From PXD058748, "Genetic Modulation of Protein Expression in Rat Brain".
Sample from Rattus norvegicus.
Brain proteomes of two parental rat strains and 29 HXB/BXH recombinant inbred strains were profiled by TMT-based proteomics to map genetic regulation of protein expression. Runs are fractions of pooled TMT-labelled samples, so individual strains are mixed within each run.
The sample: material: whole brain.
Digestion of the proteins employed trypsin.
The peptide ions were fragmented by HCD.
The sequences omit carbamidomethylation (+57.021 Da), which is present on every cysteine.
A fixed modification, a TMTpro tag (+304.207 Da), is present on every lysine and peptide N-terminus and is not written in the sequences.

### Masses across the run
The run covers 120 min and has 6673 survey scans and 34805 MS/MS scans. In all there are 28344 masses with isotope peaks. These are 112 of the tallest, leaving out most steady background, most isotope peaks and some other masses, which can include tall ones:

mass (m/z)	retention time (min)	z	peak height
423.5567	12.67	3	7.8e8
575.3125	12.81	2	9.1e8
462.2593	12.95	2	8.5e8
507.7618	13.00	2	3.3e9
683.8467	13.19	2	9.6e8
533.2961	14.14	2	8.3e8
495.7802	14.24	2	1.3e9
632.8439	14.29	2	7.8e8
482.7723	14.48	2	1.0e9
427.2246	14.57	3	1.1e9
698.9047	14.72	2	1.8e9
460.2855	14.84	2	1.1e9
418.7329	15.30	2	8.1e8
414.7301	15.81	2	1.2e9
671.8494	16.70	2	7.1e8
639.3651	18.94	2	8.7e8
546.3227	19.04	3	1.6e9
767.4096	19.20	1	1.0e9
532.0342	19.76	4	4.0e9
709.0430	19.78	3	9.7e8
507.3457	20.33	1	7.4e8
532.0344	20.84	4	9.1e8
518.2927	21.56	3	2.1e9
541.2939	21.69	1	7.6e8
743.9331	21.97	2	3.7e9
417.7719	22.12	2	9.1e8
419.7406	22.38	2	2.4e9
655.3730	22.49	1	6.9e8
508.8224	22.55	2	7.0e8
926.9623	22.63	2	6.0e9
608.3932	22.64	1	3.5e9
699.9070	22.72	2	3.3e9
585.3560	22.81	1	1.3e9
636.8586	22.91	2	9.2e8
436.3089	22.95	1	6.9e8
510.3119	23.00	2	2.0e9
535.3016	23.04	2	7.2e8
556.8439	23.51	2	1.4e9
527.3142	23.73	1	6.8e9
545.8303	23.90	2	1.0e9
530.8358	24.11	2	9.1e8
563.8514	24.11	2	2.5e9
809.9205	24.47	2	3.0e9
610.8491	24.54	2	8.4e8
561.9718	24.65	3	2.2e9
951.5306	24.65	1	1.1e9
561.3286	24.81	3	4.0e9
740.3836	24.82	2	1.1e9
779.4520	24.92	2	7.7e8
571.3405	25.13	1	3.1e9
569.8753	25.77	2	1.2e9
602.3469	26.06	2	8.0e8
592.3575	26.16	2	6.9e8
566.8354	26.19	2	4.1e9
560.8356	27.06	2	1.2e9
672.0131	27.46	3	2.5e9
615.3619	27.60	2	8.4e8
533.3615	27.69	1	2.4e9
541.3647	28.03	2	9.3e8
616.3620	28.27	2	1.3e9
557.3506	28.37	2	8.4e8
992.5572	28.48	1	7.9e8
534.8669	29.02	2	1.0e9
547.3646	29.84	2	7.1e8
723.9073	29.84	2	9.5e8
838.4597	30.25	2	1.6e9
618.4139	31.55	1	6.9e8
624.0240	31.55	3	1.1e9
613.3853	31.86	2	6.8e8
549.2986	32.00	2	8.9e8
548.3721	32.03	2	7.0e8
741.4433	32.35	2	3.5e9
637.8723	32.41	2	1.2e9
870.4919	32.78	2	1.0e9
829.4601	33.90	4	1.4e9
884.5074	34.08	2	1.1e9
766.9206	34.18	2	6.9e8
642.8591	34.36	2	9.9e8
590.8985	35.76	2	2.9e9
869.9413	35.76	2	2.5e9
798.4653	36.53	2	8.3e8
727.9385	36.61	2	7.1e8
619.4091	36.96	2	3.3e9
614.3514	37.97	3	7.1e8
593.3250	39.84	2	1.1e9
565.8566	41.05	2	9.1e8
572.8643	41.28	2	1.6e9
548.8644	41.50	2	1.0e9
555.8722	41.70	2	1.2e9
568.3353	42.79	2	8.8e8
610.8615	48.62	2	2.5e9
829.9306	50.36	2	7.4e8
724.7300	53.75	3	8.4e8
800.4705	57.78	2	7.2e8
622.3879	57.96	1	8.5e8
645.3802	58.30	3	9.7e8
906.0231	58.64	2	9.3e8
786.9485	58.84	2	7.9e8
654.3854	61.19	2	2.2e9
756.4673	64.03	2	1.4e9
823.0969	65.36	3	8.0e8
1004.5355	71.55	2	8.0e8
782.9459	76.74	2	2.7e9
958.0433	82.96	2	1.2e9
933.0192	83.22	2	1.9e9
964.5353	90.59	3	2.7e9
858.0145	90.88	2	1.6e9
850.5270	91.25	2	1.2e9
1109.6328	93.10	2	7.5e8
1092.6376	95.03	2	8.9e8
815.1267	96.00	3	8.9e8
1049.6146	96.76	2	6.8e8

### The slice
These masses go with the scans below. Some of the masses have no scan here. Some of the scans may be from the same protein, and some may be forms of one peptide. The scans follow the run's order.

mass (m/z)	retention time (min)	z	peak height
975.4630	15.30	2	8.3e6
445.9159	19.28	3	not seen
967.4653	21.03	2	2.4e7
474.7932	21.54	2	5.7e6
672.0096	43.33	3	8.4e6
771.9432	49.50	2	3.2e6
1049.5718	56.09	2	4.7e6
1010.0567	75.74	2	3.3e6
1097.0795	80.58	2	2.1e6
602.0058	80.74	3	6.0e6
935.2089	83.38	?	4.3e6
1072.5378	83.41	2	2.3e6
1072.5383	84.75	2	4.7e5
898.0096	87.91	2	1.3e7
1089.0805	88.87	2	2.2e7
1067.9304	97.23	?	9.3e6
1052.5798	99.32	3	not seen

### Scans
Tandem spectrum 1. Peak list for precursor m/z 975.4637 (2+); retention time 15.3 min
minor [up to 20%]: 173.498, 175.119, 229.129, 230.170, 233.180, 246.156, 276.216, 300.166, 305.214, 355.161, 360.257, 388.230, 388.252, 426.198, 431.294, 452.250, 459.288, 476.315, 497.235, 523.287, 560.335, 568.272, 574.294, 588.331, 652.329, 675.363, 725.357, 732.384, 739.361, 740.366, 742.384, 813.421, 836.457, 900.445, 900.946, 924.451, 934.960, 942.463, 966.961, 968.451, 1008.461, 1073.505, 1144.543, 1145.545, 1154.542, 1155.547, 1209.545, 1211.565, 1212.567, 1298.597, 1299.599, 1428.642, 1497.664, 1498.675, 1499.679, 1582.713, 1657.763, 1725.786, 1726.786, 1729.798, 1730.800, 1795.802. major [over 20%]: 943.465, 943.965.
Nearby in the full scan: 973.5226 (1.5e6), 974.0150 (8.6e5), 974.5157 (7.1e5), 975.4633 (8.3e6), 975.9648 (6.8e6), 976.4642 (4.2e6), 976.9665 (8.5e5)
Explained peaks:
175.119 → y(1)
246.156 → y(2)
388.230 → y(4)
574.294 → y(6)
742.384 → y(8)
813.421 → y(9)
942.463 → y(10)
1154.542 → y(12)
1211.565 → y(13)
1298.597 → y(14)
1498.675 → y(16)
452.250 → b(1)
523.287 → b(2)
652.329 → b(3)
739.361 → b(4)
1008.461 → b(7)
229.129 → y(2)-NH3
300.166 → y(3)-NH3
725.357 → y(8)-NH3
924.451 → y(10)-H2O
459.288 → b(2)-CH4SO
588.331 → b(3)-CH4SO
675.363 → b(4)-CH4SO
732.384 → b(5)-CH4SO
1073.505 → b(8)-CH4SO
1144.543 → b(9)-CH4SO
943.465 → precursor-CH4SO++
355.161 → PAGE internal
426.198 → PAGEA internal
497.235 → PAGEAA internal
305.214 → tag ion
1145.545 → b(9)-CH4SO isotope
1212.567 → y(13) isotope
Best hit: M[+15.9949]AESGPDEAPAGEAAAR [0.99]

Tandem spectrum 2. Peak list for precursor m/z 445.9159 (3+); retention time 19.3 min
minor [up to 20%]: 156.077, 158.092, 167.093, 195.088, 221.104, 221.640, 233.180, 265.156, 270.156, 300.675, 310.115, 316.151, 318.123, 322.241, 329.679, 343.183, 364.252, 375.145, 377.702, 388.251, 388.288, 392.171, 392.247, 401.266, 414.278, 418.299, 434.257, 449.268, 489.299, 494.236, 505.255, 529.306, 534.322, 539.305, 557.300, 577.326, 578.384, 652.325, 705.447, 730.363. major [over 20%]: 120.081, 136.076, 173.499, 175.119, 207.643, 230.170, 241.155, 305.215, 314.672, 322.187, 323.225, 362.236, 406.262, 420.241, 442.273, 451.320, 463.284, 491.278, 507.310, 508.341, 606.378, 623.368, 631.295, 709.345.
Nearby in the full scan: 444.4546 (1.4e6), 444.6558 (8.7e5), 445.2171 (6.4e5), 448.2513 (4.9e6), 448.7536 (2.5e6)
Explained peaks:
175.119 → y(1)
322.187 → y(2)
494.236 → y(4)
631.295 → y(5)
316.151 → y(5)++
730.363 → y(6)
406.262 → b(1)
507.310 → b(2)
606.378 → b(3)
705.447 → b(4)
158.092 → y(1)-NH3
489.299 → b(2)-H2O
578.384 → a(3)
310.115 → HGD internal
120.081 → imm F
305.215 → tag ion
Best hit: TTVVHGDFR [0.99]

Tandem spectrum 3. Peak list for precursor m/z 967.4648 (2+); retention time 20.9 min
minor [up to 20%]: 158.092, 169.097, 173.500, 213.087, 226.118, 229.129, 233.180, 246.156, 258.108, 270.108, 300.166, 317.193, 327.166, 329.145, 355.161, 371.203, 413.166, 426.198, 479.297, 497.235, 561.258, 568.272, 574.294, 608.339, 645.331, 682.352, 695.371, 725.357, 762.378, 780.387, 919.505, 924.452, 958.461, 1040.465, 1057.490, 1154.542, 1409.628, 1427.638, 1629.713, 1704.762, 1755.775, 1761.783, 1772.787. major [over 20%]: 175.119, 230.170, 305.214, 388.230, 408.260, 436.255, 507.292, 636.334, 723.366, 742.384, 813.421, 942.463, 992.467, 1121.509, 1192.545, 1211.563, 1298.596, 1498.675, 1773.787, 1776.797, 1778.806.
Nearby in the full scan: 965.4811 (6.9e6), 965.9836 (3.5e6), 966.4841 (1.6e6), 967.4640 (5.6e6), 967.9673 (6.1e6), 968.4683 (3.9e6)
Against scan 1, this peptide measures about 16.00 Da lighter. The peaks in common include that scan's y(6), y(8), y(9), y(10), y(12), y(13), y(14) and y(16). Moved by the same mass: that scan's b(1) to 436.255, b(2) to 507.292, b(3) to 636.334, b(4) to 723.366, b(7) to 992.467.
Explained peaks:
175.119 → y(1)
246.156 → y(2)
317.193 → y(3)
388.230 → y(4)
574.294 → y(6)
645.331 → y(7)
742.384 → y(8)
813.421 → y(9)
942.463 → y(10)
1057.490 → y(11)
1154.542 → y(12)
1211.563 → y(13)
1298.596 → y(14)
1427.638 → y(15)
1498.675 → y(16)
436.255 → b(1)
507.292 → b(2)
636.334 → b(3)
723.366 → b(4)
780.387 → b(5)
992.467 → b(7)
1121.509 → b(8)
1192.545 → b(9)
158.092 → y(1)-NH3
229.129 → y(2)-NH3
300.166 → y(3)-NH3
371.203 → y(4)-NH3
725.357 → y(8)-NH3
924.452 → y(10)-H2O
1040.465 → y(11)-NH3
1409.628 → y(15)-H2O
762.378 → b(5)-H2O
408.260 → a(1)
479.297 → a(2)
608.339 → a(3)
695.371 → a(4)
958.461 → precursor-H2O++
169.097 → AP internal
213.087 → PD internal
226.118 → PAG internal
258.108 → AGE internal
270.108 → GPD internal
329.145 → AGEA internal
355.161 → PAGE internal
413.166 → PDEA internal
426.198 → PAGEA internal
497.235 → PAGEAA internal
305.214 → tag ion
Best hit: MAESGPDEAPAGEAAAR [0.99]

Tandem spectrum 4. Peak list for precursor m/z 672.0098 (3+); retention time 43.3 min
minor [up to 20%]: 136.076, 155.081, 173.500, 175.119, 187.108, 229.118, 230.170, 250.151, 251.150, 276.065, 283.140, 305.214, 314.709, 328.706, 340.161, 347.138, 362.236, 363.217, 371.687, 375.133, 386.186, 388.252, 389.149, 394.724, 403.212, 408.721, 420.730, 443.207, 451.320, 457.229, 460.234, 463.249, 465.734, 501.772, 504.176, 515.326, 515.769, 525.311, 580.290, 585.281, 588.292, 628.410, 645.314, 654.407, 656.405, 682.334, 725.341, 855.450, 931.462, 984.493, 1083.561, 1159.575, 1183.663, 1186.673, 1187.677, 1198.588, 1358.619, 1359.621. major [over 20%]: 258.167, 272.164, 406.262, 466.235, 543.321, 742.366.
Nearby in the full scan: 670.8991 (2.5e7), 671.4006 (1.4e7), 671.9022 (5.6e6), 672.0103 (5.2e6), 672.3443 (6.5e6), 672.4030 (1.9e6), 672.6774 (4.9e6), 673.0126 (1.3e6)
Explained peaks:
175.119 → y(1)
403.212 → y(3)
460.234 → y(4)
588.292 → y(5)
645.314 → y(6)
742.366 → y(7)
371.687 → y(7)++
855.450 → y(8)
984.493 → y(9)
1083.561 → y(10)
1198.588 → y(11)
1358.619 → y(12)
406.262 → b(1)
543.321 → b(2)
272.164 → b(2)++
656.405 → b(3)
328.706 → b(3)++
408.721 → b(4)++
931.462 → b(5)
466.235 → b(5)++
515.769 → b(6)++
1159.575 → b(7)
580.290 → b(7)++
386.186 → y(3)-NH3
443.207 → y(4)-NH3
725.341 → y(7)-NH3
525.311 → b(2)-H2O
457.229 → b(5)-H2O++
515.326 → a(2)
628.410 → a(3)
155.081 → PG internal
229.118 → VE internal
251.150 → HL internal
276.065 → CD internal
283.140 → PGQ internal
340.161 → PGQG internal
375.133 → CDV internal
389.149 → LCD internal
504.176 → CDVE internal
305.214 → tag ion
1359.621 → y(12) isotope
Best hit: THLCDVEIPGQGPMR [0.99]

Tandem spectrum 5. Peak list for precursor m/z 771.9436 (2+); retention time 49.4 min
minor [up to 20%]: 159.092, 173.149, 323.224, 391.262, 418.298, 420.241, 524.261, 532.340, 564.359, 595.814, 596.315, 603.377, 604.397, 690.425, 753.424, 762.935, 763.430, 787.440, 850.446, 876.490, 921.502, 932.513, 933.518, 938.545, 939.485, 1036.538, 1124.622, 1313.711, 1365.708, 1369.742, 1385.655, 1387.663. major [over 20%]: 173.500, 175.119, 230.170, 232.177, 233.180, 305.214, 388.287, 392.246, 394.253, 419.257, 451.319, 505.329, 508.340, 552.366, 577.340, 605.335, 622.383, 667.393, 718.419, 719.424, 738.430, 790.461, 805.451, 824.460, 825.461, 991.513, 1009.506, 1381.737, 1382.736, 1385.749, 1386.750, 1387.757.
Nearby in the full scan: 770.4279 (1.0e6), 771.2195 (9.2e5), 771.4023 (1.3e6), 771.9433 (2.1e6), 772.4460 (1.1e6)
Explained peaks:
451.319 → y(1)
552.366 → y(2)
667.393 → y(3)
738.430 → y(4)
825.461 → y(5)
938.545 → y(6)
1124.622 → y(7)
419.257 → b(1)
605.335 → b(2)
718.419 → b(3)
805.451 → b(4)
876.490 → b(5)
991.513 → b(6)
787.440 → b(4)-H2O
391.262 → a(1)
577.340 → a(2)
690.425 → a(3)
762.935 → precursor-H2O++
763.430 → precursor-NH3++
159.092 → imm W
305.214 → tag ion
Best hit: NWLSADTK [0.99]

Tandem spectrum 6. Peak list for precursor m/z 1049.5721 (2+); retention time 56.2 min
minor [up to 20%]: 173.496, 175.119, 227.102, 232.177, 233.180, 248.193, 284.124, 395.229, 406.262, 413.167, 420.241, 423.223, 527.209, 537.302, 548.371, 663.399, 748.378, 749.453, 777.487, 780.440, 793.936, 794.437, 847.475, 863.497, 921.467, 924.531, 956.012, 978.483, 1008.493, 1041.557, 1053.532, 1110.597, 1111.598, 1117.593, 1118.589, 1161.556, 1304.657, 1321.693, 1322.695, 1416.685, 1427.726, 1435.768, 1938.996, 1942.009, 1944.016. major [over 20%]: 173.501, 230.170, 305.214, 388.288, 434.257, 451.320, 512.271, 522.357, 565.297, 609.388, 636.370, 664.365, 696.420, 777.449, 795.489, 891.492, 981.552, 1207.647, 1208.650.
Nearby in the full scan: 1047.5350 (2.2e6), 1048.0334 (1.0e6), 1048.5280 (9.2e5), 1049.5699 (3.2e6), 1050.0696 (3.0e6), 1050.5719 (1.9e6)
Explained peaks:
451.320 → y(1)
522.357 → y(2)
609.388 → y(3)
696.420 → y(4)
795.489 → y(5)
924.531 → y(6)
981.552 → y(7)
1110.597 → y(8)
1207.647 → y(9)
1321.693 → y(10)
434.257 → b(1)
565.297 → b(2)
664.365 → b(3)
777.449 → b(4)
891.492 → b(5)
1117.593 → b(7)
1304.657 → y(10)-NH3
406.262 → a(1)
537.302 → a(2)
636.370 → a(3)
749.453 → a(4)
863.497 → a(5)
227.102 → PE internal
284.124 → PEG internal
413.167 → PEGE internal
305.214 → tag ion
1111.598 → y(8) isotope
1208.650 → y(9) isotope
1322.695 → y(10) isotope
Best hit: EMVLNPEGEVSSAK [0.99]

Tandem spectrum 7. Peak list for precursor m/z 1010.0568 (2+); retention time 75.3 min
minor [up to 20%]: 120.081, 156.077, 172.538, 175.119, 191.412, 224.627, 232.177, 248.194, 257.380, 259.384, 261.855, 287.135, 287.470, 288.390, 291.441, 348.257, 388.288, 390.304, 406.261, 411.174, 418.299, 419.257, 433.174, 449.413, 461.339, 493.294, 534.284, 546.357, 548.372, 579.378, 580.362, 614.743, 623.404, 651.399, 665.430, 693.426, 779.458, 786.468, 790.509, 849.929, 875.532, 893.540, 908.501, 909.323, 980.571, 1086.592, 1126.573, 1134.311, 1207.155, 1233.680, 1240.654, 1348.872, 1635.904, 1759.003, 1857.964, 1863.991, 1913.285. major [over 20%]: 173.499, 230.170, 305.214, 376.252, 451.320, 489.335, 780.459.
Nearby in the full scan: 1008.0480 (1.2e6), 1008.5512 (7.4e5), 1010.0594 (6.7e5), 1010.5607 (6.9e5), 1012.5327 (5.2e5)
Explained peaks:
451.320 → y(1)
580.362 → y(2)
651.399 → y(3)
779.458 → y(4)
908.501 → y(5)
1126.573 → y(7)
376.252 → b(1)
489.335 → b(2)
546.357 → b(3)
693.426 → b(4)
780.459 → b(5)
893.540 → b(6)
980.571 → b(7)
1240.654 → b(9)
875.532 → b(6)-H2O
348.257 → a(1)
461.339 → a(2)
665.430 → a(4)
120.081 → imm F
305.214 → tag ion
Best hit: ALGFSISMEQAEK [0.99]

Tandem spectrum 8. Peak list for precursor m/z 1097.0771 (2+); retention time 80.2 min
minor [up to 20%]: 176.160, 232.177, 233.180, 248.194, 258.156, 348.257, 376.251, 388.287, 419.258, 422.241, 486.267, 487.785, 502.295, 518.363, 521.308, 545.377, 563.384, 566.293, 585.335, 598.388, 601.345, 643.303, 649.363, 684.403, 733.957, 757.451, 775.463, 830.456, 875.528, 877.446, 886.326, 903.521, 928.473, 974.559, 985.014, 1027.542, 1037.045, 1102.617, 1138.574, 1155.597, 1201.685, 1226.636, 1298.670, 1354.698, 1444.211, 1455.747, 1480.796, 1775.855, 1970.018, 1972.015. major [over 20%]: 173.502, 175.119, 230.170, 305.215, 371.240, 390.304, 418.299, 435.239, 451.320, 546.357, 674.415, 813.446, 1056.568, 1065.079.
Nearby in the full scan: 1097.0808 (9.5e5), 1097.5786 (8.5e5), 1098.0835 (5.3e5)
Explained peaks:
175.119 → y(1)
435.239 → y(3)
877.446 → y(7)
1775.855 → y(15)
418.299 → b(1)
546.357 → b(2)
674.415 → b(3)
775.463 → b(4)
903.521 → b(5)
974.559 → b(6)
1102.617 → b(7)
1201.685 → b(8)
258.156 → y(2)-CH4SO
371.240 → y(3)-CH4SO
486.267 → y(4)-CH4SO
585.335 → y(5)-CH4SO
684.403 → y(6)-CH4SO
813.446 → y(7)-CH4SO
928.473 → y(8)-CH4SO
1027.542 → y(9)-CH4SO
1155.597 → y(10)-CH4SO
1226.636 → y(11)-CH4SO
1354.698 → y(12)-CH4SO
1455.747 → y(13)-CH4SO
757.451 → b(4)-H2O
390.304 → a(1)
518.363 → a(2)
875.528 → a(5)
1065.079 → precursor-CH4SO++
305.215 → tag ion
Best hit: LQQTQAQVDEVVDIM[+15.9949]R [0.99]

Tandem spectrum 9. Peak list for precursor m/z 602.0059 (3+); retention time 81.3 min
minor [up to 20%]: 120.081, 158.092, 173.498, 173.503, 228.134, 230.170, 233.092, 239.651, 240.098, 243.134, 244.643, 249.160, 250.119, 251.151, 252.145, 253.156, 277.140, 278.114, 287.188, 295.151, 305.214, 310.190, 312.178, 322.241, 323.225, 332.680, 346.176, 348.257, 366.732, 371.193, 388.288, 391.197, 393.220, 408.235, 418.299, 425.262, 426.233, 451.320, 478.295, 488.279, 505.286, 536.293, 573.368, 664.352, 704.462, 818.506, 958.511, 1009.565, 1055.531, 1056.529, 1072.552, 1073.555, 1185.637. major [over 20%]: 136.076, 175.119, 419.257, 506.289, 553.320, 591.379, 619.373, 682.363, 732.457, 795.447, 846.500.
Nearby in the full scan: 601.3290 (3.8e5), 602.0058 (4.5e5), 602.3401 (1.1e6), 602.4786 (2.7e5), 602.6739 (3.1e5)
Explained peaks:
175.119 → y(1)
312.178 → y(2)
425.262 → y(3)
553.320 → y(4)
682.363 → y(5)
795.447 → y(6)
958.511 → y(7)
1072.552 → y(8)
1185.637 → y(9)
419.257 → b(1)
506.289 → b(2)
619.373 → b(3)
732.457 → b(4)
846.500 → b(5)
1009.565 → b(6)
158.092 → y(1)-NH3
295.151 → y(2)-NH3
408.235 → y(3)-NH3
536.293 → y(4)-NH3
664.352 → y(5)-H2O
332.680 → y(5)-H2O++
1055.531 → y(8)-NH3
488.279 → b(2)-H2O
478.295 → a(2)
591.379 → a(3)
704.462 → a(4)
818.506 → a(5)
228.134 → IN internal
243.134 → LE internal
250.119 → NY-CO internal
251.151 → IH internal
278.114 → NY internal
371.193 → LEQ internal
391.197 → INY internal
136.076 → imm Y
305.214 → tag ion
1056.529 → y(8)-NH3 isotope
1073.555 → y(8) isotope
Best hit: NSLINYLEQIHR [0.99]

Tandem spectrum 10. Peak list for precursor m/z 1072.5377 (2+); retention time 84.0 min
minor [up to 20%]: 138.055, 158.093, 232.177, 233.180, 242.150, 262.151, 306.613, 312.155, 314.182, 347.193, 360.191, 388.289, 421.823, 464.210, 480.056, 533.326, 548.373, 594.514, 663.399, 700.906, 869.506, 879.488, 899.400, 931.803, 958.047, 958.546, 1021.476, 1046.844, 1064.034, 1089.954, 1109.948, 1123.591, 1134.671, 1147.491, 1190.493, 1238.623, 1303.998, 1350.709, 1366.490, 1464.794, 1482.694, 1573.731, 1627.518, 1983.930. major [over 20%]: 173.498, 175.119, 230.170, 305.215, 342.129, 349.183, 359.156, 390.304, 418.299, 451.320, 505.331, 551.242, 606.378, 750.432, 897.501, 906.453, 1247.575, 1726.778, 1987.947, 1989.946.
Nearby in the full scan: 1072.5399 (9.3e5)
Explained peaks:
175.119 → y(1)
262.151 → y(2)
349.183 → y(3)
464.210 → y(4)
551.242 → y(5)
906.453 → y(8)
1021.476 → y(9)
1247.575 → y(11)
1726.778 → y(16)
418.299 → b(1)
505.331 → b(2)
606.378 → b(3)
663.399 → b(4)
750.432 → b(5)
897.501 → b(6)
1123.591 → b(8)
1238.623 → b(9)
1464.794 → b(11)
158.093 → y(1)-NH3
879.488 → b(6)-H2O
390.304 → a(1)
869.506 → a(6)
1064.034 → precursor-NH3++
342.129 → PED internal
305.215 → tag ion
Best hit: LSTGSFPEDLLESDSSR [0.99]

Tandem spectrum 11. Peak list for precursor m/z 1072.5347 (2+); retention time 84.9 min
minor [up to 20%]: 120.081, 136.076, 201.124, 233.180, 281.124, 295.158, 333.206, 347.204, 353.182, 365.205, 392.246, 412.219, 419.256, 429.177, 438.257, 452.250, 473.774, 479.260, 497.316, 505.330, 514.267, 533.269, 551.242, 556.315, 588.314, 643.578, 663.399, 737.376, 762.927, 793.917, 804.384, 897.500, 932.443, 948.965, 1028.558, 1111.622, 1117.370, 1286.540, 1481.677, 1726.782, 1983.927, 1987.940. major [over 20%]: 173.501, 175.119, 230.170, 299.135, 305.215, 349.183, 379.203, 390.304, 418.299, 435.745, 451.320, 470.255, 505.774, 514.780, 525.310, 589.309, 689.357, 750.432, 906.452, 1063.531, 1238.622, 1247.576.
The same precursor as scan 10. Recurring here: scan 10's b(6), b(9), y(1), y(3), y(5), y(8), y(11) and y(16).
Explained peaks:
175.119 → y(1)
349.183 → y(3)
551.242 → y(5)
906.452 → y(8)
1247.576 → y(11)
1481.677 → y(13)
1726.782 → y(16)
418.299 → b(1)
505.330 → b(2)
663.399 → b(4)
750.432 → b(5)
897.500 → b(6)
1238.622 → b(9)
390.304 → a(1)
1063.531 → precursor-H2O++
120.081 → imm F
305.215 → tag ion
Best hit: LSTGSFPEDLLESDSSR [0.99]

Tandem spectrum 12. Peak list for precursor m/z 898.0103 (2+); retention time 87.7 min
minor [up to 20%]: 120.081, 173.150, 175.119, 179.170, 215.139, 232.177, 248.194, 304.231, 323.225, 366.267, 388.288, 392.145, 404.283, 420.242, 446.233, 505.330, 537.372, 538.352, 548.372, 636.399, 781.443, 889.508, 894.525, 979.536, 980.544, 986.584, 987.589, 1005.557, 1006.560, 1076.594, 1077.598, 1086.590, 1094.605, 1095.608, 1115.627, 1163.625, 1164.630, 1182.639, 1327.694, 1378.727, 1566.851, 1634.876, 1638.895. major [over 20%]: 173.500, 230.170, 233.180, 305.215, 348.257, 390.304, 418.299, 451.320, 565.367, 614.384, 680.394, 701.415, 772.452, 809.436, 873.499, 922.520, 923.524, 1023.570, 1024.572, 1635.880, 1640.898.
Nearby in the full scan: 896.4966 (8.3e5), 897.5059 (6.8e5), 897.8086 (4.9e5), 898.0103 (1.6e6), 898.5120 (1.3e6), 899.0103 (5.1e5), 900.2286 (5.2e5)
Explained peaks:
451.320 → y(1)
614.384 → y(2)
701.415 → y(3)
772.452 → y(4)
873.499 → y(5)
986.584 → y(6)
1115.627 → y(7)
418.299 → b(1)
565.367 → b(2)
680.394 → b(3)
809.436 → b(4)
922.520 → b(5)
1023.570 → b(6)
1094.605 → b(7)
1005.557 → b(6)-H2O
1076.594 → b(7)-H2O
1163.625 → b(8)-H2O
390.304 → a(1)
537.372 → a(2)
781.443 → a(4)
894.525 → a(5)
215.139 → LT internal
392.145 → FDE internal
120.081 → imm F
305.215 → tag ion
1077.598 → b(7)-H2O isotope
Best hit: LFDELTASYK [0.99]

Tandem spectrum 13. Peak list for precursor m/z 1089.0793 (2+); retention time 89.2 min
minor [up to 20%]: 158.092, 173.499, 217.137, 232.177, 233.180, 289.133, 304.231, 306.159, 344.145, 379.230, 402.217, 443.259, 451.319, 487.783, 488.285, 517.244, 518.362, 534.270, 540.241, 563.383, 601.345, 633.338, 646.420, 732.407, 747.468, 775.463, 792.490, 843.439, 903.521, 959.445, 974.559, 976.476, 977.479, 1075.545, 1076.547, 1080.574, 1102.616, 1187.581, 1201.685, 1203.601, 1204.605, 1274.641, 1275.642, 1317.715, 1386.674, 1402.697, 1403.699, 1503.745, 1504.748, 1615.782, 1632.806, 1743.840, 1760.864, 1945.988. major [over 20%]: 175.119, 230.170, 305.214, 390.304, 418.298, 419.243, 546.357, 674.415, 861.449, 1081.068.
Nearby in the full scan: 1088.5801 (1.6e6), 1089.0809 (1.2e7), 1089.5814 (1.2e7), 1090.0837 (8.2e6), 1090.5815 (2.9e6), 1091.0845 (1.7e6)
Against scan 8, the neutral mass is about 16.00 Da lighter. Recurring here: scan 8's b(2), b(3), b(4), b(5), b(6), b(7), b(8) and y(1). Moved by the same mass: that scan's y(3) to 419.243, y(7) to 861.449.
Explained peaks:
175.119 → y(1)
306.159 → y(2)
419.243 → y(3)
534.270 → y(4)
633.338 → y(5)
732.407 → y(6)
861.449 → y(7)
976.476 → y(8)
1075.545 → y(9)
1203.601 → y(10)
1274.641 → y(11)
1402.697 → y(12)
1503.745 → y(13)
418.298 → b(1)
546.357 → b(2)
674.415 → b(3)
775.463 → b(4)
903.521 → b(5)
974.559 → b(6)
1102.616 → b(7)
1201.685 → b(8)
158.092 → y(1)-NH3
289.133 → y(2)-NH3
402.217 → y(3)-NH3
517.244 → y(4)-NH3
843.439 → y(7)-H2O
959.445 → y(8)-NH3
390.304 → a(1)
518.362 → a(2)
646.420 → a(3)
747.468 → a(4)
1080.574 → precursor-NH3++
344.145 → VDE internal
305.214 → tag ion
977.479 → y(8) isotope
1204.605 → y(10) isotope
1275.642 → y(11) isotope
1504.748 → y(13) isotope
Best hit: LQQTQAQVDEVVDIMR [0.99]

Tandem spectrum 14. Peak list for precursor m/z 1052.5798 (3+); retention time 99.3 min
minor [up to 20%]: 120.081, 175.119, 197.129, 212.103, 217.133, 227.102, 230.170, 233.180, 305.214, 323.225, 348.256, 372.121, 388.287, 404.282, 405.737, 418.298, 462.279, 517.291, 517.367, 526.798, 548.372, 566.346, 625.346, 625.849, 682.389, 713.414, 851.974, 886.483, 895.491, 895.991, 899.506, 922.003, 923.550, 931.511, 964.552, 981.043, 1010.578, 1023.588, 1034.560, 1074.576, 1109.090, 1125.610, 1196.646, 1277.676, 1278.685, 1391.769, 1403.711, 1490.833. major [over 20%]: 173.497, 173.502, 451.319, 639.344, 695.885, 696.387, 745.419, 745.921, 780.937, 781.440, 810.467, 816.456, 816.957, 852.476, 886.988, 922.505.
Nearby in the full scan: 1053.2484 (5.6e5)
Explained peaks:
451.319 → y(1)
566.346 → y(2)
713.414 → y(3)
810.467 → y(4)
405.737 → y(4)++
923.550 → y(5)
462.279 → y(5)++
1010.578 → y(6)
1125.610 → y(7)
1196.646 → y(8)
964.552 → b(5)
1277.676 → b(8)
639.344 → b(8)++
695.885 → b(9)++
745.419 → b(10)++
780.937 → b(11)++
816.456 → b(12)++
851.974 → b(13)++
895.491 → b(14)++
696.387 → y(3)-NH3
1278.685 → y(9)-NH3
931.511 → y(16)-NH3++
1034.560 → b(6)-NH3
517.291 → b(6)-H2O++
886.483 → b(14)-H2O++
922.003 → b(15)-H2O++
922.505 → b(15)-NH3++
227.102 → PE internal
120.081 → imm F
305.214 → tag ion
745.921 → b(10)++ isotope
781.440 → b(11)++ isotope
816.957 → b(12)++ isotope
895.991 → b(14)++ isotope
Best hit: RNEFLSPELVAAASAVADSLPFDK [0.99]

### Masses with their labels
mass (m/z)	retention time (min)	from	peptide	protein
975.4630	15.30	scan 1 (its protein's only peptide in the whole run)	M[+15.9949]AESGPDEAPAGEAAAR	Oxr1 (rests on one peptide)
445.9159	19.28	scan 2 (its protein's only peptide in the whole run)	TTVVHGDFR	Acad10 (rests on one peptide)
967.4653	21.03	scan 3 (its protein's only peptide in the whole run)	MAESGPDEAPAGEAAAR	Oxr1 (rests on one peptide)
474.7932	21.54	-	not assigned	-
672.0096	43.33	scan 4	THLCDVEIPGQGPMR	Nit1
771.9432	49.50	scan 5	NWLSADTK	Anln
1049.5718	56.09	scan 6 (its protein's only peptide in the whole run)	EMVLNPEGEVSSAK	Rbm12 (rests on one peptide)
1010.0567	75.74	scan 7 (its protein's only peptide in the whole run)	ALGFSISMEQAEK	Slc25a23 (rests on one peptide)
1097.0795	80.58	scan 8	LQQTQAQVDEVVDIM[+15.9949]R	Vamp2
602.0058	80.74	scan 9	NSLINYLEQIHR	Cpe
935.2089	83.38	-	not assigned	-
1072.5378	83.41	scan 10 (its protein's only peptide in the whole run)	LSTGSFPEDLLESDSSR	Arhgef11 (rests on one peptide)
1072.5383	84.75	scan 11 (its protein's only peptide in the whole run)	LSTGSFPEDLLESDSSR	Arhgef11 (rests on one peptide)
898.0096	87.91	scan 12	LFDELTASYK	Ppp2r5b
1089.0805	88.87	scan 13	LQQTQAQVDEVVDIMR	Vamp2
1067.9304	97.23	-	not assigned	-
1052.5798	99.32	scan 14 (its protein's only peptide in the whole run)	RNEFLSPELVAAASAVADSLPFDK	Mrps31 (rests on one peptide)